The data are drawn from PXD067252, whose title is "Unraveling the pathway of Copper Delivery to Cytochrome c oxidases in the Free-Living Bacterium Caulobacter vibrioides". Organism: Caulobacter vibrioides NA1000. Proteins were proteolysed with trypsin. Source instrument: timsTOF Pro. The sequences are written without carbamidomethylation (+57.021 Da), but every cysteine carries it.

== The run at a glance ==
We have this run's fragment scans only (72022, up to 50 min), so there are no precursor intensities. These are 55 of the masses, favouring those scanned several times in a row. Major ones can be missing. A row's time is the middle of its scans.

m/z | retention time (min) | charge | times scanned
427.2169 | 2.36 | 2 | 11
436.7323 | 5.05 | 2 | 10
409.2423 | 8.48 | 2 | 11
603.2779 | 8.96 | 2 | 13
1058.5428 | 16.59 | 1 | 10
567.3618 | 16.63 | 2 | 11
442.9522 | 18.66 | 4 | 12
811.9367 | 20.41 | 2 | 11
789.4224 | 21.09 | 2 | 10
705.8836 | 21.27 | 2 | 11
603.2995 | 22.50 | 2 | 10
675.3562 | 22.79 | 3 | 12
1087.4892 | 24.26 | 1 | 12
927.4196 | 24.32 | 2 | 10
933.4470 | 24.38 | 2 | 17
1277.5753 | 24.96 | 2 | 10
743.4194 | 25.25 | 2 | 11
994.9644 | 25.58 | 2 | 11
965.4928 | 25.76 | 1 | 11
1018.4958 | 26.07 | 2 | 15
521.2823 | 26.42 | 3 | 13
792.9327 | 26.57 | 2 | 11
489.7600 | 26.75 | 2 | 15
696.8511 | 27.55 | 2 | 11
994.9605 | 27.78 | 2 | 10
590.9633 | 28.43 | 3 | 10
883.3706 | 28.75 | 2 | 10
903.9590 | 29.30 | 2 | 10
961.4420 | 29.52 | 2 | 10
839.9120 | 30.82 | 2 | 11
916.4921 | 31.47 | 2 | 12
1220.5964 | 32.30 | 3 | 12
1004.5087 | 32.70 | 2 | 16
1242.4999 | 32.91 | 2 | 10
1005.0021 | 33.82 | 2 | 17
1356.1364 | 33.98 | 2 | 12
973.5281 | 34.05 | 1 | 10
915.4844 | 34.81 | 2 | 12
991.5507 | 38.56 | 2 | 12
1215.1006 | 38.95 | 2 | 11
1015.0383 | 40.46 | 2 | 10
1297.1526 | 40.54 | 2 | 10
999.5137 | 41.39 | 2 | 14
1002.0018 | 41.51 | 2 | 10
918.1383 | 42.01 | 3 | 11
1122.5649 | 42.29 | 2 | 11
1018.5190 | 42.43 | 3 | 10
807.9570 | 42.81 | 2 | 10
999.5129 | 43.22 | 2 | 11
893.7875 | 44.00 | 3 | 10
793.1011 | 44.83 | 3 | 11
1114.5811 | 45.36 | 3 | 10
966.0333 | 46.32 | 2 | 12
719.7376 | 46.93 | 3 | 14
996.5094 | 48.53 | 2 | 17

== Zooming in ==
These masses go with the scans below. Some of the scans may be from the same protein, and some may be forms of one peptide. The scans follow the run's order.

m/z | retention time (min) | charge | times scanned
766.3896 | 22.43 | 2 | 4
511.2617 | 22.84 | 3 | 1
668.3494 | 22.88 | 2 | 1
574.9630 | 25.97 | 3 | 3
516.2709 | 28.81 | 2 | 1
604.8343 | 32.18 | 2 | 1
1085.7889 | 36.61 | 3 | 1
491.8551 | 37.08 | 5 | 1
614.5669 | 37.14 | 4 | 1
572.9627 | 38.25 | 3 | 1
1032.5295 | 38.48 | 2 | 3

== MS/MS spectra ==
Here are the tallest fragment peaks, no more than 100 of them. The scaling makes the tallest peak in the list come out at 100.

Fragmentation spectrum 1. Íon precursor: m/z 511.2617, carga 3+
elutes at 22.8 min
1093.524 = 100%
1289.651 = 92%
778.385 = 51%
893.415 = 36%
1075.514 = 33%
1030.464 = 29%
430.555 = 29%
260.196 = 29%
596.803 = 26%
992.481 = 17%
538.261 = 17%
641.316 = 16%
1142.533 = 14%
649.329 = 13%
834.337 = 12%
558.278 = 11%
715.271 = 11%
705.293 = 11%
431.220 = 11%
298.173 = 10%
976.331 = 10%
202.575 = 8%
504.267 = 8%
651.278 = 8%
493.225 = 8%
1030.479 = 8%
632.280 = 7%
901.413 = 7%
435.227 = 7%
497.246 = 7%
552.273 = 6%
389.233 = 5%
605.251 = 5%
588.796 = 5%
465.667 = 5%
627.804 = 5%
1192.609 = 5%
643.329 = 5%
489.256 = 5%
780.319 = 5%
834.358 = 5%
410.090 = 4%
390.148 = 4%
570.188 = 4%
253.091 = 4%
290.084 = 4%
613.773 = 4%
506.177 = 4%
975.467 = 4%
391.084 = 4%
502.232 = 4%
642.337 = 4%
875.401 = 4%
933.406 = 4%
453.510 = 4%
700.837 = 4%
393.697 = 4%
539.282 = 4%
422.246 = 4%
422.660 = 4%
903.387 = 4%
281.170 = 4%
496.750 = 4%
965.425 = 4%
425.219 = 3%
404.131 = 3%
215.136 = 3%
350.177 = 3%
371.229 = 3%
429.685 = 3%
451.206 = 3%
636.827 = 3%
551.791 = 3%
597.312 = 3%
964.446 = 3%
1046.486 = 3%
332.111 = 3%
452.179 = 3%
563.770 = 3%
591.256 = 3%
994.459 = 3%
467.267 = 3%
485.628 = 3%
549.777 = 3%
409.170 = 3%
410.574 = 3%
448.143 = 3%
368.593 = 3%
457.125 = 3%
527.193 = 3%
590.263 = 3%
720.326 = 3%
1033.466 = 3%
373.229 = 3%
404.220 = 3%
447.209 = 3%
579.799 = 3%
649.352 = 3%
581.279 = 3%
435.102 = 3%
Ion assignments:
mz,ion
260.196,y2
389.233,y3
504.267,y4
641.316,y5
778.385,y6
893.415,y7
447.209,y7^2
992.481,y8
496.750,y8^2
1093.524,y9
1192.609,y10
596.803,y10^2
1289.651,y11
430.555,y11^3
371.229,y3-H2O
875.401,y7-H2O
975.467,y8-NH3
1075.514,y9-H2O
538.261,y9-H2O^2
636.827,y11-NH3^2
700.837,y12-H2O^2
627.804,b11-H2O^2
215.136,a2
649.329,int. PVTVDH
Proposed peptide: LEPVTVDHHDELK
Confidence in the match: very high
Source protein: Ribosomal-protein-alanine acetyltransferase (CCNA_00727, A0A0H3C652)

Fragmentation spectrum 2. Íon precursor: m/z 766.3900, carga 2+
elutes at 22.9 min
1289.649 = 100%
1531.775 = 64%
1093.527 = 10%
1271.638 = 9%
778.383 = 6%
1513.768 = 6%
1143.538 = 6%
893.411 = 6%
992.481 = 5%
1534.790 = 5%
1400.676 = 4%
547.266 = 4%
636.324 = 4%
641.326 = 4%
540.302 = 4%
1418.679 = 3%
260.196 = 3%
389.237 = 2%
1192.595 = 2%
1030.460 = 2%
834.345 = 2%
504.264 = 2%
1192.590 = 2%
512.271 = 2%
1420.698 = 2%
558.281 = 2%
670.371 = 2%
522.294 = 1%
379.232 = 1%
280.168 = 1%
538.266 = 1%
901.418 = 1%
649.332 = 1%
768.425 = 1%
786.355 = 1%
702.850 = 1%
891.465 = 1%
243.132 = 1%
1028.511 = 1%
The same neutral mass as scan 1, in a different charge state and at about the same time. Shared peaks include that scan's y4, y5, y6, y7, y8, y9, y10 and y11.
Ion assignments:
mz,ion
260.196,y2
389.237,y3
504.264,y4
641.326,y5
778.383,y6
893.411,y7
992.481,y8
1093.527,y9
547.266,y9^2
1192.595,y10
1289.649,y11
1418.679,y12
243.132,b2
540.302,b5
891.465,b8
1028.511,b9
1143.538,b10
538.266,y9-H2O^2
1271.638,y11-H2O
636.324,y11-H2O^2
1400.676,y12-H2O
522.294,b5-H2O
1531.775,precursor
512.271,int. PVTVD
649.332,int. PVTVDH
Proposed peptide: LEPVTVDHHDELK
Confidence in the match: very high
Source protein: Ribosomal-protein-alanine acetyltransferase (CCNA_00727, A0A0H3C652)

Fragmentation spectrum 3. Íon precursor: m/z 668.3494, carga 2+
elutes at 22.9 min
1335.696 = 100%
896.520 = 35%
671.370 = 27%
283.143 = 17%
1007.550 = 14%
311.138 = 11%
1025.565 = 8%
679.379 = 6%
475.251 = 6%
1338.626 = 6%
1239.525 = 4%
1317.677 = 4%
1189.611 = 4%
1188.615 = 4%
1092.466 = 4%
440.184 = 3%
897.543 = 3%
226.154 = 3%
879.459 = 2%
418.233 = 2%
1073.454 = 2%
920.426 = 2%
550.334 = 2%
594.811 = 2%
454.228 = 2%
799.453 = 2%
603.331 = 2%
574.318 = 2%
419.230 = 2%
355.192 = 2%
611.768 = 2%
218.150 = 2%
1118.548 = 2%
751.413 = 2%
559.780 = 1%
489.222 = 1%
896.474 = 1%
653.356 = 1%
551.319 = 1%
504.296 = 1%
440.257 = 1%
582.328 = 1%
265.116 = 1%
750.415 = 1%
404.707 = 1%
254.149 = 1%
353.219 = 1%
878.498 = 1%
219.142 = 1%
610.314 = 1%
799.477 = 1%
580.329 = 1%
Ion assignments:
mz,ion
218.150,y2
418.233,y4
475.251,y5
574.318,y6
671.370,y7
799.477,y8
896.520,y9
1025.565,y10
1188.615,y11
594.811,y11^2
311.138,b2
440.184,b3
1118.548,b10
559.780,b10^2
1189.611,b11
653.356,y7-H2O
878.498,y9-H2O
440.257,y9-NH3^2
1007.550,y10-H2O
283.143,a2
1335.696,precursor
226.154,int. PK
254.149,int. PVG
454.228,int. PVGAE
550.334,int. PKPVGA
Proposed peptide: FYEPKPVGAEAK
Confidence in the match: very high
Source protein: Replication-associated recombination protein A (CCNA_01342, A0A0H3C719)

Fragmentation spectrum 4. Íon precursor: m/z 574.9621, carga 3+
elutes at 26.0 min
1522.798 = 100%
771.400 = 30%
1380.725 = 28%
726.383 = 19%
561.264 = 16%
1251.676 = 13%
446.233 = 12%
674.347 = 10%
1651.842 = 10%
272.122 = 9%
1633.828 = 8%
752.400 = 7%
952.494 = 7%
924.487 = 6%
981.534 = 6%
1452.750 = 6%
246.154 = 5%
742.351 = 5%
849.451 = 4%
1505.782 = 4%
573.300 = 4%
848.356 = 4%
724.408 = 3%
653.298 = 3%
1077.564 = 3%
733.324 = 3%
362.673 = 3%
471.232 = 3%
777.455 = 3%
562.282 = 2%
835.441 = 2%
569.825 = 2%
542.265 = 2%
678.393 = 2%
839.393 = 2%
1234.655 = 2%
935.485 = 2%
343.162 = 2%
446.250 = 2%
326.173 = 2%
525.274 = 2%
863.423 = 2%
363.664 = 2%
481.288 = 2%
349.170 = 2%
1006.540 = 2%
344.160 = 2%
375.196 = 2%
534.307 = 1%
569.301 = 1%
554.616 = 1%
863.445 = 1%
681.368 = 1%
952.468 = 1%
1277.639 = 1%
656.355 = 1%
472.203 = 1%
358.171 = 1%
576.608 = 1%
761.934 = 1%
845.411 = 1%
Ion assignments:
mz,ion
246.154,y2
375.196,y3
446.233,y4
561.264,y5
674.347,y6
771.400,y7
981.534,y9
1251.676,y11
1380.725,y12
726.383,y13^2
1522.798,y14
1651.842,y15
272.122,b3
343.162,b4
472.203,b5
742.351,b7
839.393,b8
952.494,b9
525.274,b10^2
1277.639,b12
358.171,y3-NH3
1234.655,y11-NH3
1505.782,y14-NH3
1633.828,y15-H2O
362.673,b7-H2O^2
573.300,b11-NH3^2
924.487,a9
326.173,int. PID
471.232,int. AENR
481.288,int. NRPL
Proposed peptide: AEAAENRPLPIDAEAR
Confidence in the match: very high
Source protein: Replication-associated recombination protein A (CCNA_01342, A0A0H3C719)

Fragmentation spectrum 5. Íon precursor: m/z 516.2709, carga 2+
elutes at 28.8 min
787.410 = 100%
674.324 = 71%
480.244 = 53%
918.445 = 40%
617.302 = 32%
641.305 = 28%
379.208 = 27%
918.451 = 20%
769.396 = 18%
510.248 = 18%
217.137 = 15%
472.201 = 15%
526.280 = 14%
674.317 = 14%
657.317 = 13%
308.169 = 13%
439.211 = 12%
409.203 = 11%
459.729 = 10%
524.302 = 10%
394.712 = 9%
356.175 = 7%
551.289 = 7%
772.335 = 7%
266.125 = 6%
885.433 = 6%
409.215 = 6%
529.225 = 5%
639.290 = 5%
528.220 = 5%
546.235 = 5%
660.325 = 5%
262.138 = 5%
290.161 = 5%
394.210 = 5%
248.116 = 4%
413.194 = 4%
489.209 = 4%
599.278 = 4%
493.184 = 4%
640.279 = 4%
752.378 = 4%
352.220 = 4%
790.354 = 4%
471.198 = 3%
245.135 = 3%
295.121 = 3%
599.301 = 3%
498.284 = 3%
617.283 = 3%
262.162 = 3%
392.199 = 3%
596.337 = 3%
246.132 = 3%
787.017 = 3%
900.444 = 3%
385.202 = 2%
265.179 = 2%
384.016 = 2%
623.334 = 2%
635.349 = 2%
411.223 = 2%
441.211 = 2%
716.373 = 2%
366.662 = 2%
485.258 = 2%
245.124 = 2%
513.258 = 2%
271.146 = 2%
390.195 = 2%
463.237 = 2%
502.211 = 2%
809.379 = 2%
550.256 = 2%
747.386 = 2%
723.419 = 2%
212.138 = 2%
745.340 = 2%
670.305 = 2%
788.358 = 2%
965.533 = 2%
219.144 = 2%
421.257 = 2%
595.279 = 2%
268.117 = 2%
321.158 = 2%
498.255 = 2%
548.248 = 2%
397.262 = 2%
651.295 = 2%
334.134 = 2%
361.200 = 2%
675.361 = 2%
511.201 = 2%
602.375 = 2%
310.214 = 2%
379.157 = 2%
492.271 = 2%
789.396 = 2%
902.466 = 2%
Ion assignments:
mz,ion
262.138,y2
409.203,y3
480.244,y4
617.302,y5
674.324,y6
787.410,y7
394.210,y7^2
918.451,y8
459.729,y8^2
245.135,b2
623.334,b6
885.433,b8
599.301,y5-H2O
769.396,y7-H2O
385.202,y7-H2O^2
900.444,y8-H2O
752.378,b7-H2O
217.137,a2
266.125,int. GHA
308.169,int. LGH
379.208,int. LGHA
413.194,int. GHAF
439.211,int. MLGH
471.198,int. HAFD
Proposed peptide: LMLGHAFDK
Confidence in the match: very high
Source protein: Ribosomal-protein-alanine acetyltransferase (CCNA_00727, A0A0H3C652)

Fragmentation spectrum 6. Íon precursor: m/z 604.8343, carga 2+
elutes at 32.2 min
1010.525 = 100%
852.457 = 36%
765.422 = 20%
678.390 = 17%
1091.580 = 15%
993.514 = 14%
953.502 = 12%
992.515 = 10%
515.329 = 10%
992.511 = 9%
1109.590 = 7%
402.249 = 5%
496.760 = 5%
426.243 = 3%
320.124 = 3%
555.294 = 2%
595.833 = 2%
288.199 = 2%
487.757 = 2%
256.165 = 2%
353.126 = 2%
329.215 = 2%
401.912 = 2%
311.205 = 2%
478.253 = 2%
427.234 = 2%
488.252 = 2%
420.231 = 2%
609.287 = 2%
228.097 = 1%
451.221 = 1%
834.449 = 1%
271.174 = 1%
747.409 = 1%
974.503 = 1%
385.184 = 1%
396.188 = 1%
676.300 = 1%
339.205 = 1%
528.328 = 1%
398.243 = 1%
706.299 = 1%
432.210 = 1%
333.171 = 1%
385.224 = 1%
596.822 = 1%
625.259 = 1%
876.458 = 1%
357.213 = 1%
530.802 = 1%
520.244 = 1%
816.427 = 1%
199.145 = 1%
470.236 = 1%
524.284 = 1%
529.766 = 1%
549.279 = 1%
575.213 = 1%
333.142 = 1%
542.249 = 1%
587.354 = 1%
Ion assignments:
mz,ion
288.199,y2
402.249,y3
515.329,y4
678.390,y5
765.422,y6
852.457,y7
953.502,y8
1010.525,y9
1109.590,y10
555.294,y10^2
199.145,b2
256.165,b3
357.213,b4
271.174,y2-NH3
385.224,y3-NH3
747.409,y6-H2O
834.449,y7-H2O
992.515,y9-H2O
993.514,y9-NH3
496.760,y9-H2O^2
1091.580,y10-H2O
339.205,b4-H2O
329.215,a4
595.833,precursor-H2O^2
333.142,int. GTSS
451.221,int. SSYL
Proposed peptide: VVGTSSYLNIR
Confidence in the match: very high
Source protein: Ribosomal-protein-alanine acetyltransferase (CCNA_00727, A0A0H3C652)

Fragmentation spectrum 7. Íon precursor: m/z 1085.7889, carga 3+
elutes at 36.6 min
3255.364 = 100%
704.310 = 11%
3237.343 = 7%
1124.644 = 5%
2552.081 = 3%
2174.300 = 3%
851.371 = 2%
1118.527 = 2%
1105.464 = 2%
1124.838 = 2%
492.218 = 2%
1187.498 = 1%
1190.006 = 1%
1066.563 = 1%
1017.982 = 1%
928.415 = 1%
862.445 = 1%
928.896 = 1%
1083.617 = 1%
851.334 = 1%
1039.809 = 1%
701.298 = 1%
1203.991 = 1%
Ion assignments:
mz,ion
492.218,y4
704.310,y6
851.371,y7
2552.081,b24
3255.364,precursor
Proposed peptide: SLGYGDGYAYDHDVEGGVSGQNYFPDGMER
Confidence in the match: low
Source protein: Replication-associated recombination protein A (CCNA_01342, A0A0H3C719), if the peptide is right

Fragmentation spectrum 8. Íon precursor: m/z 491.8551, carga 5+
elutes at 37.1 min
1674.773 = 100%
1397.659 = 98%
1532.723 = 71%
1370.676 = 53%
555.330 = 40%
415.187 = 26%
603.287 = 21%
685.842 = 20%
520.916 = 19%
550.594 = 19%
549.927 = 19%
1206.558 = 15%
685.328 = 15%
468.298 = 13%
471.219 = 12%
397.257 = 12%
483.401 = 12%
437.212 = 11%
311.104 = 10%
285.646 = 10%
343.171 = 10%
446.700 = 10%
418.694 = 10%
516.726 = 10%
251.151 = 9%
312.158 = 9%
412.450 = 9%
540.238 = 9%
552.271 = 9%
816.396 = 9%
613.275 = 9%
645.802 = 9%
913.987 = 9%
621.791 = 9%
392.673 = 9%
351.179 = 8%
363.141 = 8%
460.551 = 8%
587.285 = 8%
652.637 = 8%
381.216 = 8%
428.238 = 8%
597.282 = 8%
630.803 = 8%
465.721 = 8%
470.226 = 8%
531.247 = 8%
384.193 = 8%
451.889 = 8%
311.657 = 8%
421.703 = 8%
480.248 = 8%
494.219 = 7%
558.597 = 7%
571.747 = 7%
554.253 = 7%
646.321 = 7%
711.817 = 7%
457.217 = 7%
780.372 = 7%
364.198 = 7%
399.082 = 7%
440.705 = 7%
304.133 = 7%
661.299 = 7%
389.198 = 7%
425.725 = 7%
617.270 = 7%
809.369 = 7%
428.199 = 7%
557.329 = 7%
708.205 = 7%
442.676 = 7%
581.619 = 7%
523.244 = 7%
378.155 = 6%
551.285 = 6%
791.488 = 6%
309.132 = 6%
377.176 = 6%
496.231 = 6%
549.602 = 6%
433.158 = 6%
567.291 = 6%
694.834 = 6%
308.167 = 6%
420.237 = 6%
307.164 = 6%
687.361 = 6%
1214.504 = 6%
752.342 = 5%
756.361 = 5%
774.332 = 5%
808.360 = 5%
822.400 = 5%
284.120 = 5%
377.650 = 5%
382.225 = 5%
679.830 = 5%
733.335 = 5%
Ion assignments:
mz,ion
397.257,y3
468.298,y4
555.330,y5
603.287,b5
630.803,b10^2
1397.659,b11
520.916,b12^3
1674.773,b13
308.167,b3-NH3
621.791,b10-H2O^2
Proposed peptide: RPAYDKDREEHYNLISALHK
Confidence in the match: high
Source protein: Replication-associated recombination protein A (CCNA_01342, A0A0H3C719)

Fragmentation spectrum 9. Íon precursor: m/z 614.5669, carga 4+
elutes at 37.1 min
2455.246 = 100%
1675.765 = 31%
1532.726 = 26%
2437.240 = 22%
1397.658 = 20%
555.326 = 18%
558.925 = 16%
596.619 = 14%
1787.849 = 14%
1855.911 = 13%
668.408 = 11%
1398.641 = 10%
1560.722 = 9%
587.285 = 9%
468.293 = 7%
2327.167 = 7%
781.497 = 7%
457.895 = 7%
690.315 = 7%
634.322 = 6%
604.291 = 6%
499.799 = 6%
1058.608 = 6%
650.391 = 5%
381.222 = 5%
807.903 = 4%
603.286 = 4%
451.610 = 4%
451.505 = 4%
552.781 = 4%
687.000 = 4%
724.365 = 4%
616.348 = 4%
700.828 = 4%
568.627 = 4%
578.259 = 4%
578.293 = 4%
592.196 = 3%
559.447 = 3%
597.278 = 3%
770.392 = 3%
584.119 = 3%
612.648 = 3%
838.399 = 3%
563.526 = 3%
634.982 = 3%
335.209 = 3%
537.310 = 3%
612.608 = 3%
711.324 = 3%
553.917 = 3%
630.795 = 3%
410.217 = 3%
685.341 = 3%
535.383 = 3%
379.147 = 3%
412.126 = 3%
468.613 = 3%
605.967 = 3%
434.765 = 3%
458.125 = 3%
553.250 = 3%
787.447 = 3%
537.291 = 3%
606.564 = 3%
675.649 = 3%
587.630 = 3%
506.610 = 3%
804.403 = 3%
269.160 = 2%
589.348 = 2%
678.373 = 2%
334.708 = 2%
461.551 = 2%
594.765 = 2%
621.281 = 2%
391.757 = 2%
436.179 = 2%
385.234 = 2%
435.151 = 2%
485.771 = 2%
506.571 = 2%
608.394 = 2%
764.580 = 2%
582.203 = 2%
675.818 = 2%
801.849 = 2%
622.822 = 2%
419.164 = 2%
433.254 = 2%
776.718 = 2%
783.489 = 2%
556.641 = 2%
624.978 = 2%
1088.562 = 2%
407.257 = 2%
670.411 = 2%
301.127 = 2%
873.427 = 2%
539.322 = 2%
The same neutral mass as scan 8, in a different charge state and at about the same time. Recurring here: scan 8's b5, b10^2, b11, y4 and y5.
Ion assignments:
mz,ion
468.293,y4
555.326,y5
668.408,y6
334.708,y6^2
781.497,y7
1058.608,y9
537.291,y13^3
603.286,b5
630.795,b10^2
1397.658,b11
1560.722,b12
558.925,b13^3
1787.849,b14
596.619,b14^3
634.322,b15^3
687.000,b17^3
770.392,b19^3
537.310,y5-H2O
269.160,y5-H2O^2
650.391,y6-H2O
690.315,b11-H2O^2
1532.726,a12
2455.246,precursor
Proposed peptide: RPAYDKDREEHYNLISALHK
Confidence in the match: very high
Source protein: Replication-associated recombination protein A (CCNA_01342, A0A0H3C719)

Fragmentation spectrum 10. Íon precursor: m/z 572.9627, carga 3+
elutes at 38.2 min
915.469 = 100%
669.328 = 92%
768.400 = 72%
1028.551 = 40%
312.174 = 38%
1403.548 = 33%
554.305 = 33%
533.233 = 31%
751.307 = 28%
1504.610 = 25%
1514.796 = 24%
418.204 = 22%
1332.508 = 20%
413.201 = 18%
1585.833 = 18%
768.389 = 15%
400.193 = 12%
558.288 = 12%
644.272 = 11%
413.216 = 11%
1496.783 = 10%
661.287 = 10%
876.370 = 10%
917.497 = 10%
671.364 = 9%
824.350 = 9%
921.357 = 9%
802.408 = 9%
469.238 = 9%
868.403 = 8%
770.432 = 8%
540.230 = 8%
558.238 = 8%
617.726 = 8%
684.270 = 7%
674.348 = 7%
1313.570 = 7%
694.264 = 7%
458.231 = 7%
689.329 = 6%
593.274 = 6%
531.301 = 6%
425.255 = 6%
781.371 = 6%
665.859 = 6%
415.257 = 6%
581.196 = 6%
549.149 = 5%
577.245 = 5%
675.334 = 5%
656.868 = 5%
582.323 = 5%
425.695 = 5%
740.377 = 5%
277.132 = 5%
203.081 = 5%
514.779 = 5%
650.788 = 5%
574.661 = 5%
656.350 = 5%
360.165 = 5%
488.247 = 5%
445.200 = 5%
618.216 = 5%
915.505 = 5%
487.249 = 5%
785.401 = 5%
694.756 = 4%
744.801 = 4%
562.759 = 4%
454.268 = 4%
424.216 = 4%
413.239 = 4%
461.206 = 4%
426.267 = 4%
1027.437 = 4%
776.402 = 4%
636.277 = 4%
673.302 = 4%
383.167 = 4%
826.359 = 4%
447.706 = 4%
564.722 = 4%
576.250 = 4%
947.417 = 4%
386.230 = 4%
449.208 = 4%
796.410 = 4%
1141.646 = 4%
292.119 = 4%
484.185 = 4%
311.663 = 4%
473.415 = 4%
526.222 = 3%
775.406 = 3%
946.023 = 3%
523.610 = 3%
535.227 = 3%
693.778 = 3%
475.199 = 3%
Ion assignments:
mz,ion
312.174,y2
425.255,y3
554.305,y4
669.328,y5
768.400,y6
915.469,y7
458.231,y7^2
1028.551,y8
514.779,y8^2
1141.646,y9
1514.796,y13
1585.833,y14
203.081,b2
475.199,b5
576.250,b6
689.329,b7
802.408,b8
656.350,y11-H2O^2
1496.783,y13-H2O
558.238,b6-H2O
785.401,b8-NH3
415.257,int. STLL
Proposed peptide: MAGQSTLLFVDEIHR
Confidence in the match: very high
Source protein: Replication-associated recombination protein A (CCNA_01342, A0A0H3C719)

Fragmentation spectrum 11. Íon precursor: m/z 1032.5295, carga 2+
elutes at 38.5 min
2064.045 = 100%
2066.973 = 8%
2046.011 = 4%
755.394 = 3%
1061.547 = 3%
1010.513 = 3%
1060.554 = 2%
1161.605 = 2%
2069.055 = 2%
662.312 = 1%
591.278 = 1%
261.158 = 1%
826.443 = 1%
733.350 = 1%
Ion assignments:
mz,ion
826.443,y8
1060.554,y10
1161.605,y11
591.278,b5
662.312,b6
733.350,b7
2064.045,precursor
Proposed peptide: SDLFQAAGLTPHAPSPLADR
Confidence in the match: high
Source protein: Replication-associated recombination protein A (CCNA_01342, A0A0H3C719)

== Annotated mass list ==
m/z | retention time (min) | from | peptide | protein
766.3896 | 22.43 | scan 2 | LEPVTVDHHDELK | Ribosomal-protein-alanine acetyltransferase (A0A0H3C652)
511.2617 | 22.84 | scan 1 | LEPVTVDHHDELK | Ribosomal-protein-alanine acetyltransferase (A0A0H3C652)
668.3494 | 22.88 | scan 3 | FYEPKPVGAEAK | Replication-associated recombination protein A (A0A0H3C719)
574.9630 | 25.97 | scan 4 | AEAAENRPLPIDAEAR | Replication-associated recombination protein A (A0A0H3C719)
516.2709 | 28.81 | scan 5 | LMLGHAFDK | Ribosomal-protein-alanine acetyltransferase (A0A0H3C652)
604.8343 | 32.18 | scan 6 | VVGTSSYLNIR | Ribosomal-protein-alanine acetyltransferase (A0A0H3C652)
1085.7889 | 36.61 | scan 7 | SLGYGDGYAYDHDVEGGVSGQNYFPDGMER (uncertain) | Replication-associated recombination protein A (A0A0H3C719), if the peptide is right
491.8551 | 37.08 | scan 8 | RPAYDKDREEHYNLISALHK | Replication-associated recombination protein A (A0A0H3C719)
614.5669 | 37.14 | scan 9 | RPAYDKDREEHYNLISALHK | Replication-associated recombination protein A (A0A0H3C719)
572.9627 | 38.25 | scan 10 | MAGQSTLLFVDEIHR | Replication-associated recombination protein A (A0A0H3C719)
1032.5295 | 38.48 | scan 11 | SDLFQAAGLTPHAPSPLADR | Replication-associated recombination protein A (A0A0H3C719)

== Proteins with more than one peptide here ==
- Scans 1, 2, 5 and 6: 3 peptides of Ribosomal-protein-alanine acetyltransferase (CCNA_00727, A0A0H3C652). These scans cover residues 16-28, 79-89 and 118-126 of its 198 residues.
- Scans 3, 4, 8, 9, 10 and 11: 5 peptides of Replication-associated recombination protein A (CCNA_01342, A0A0H3C719). These scans cover residues 2-21, 105-119, 179-194, 237-256 and 406-417 of its 433 residues. Scan 7 may belong here too.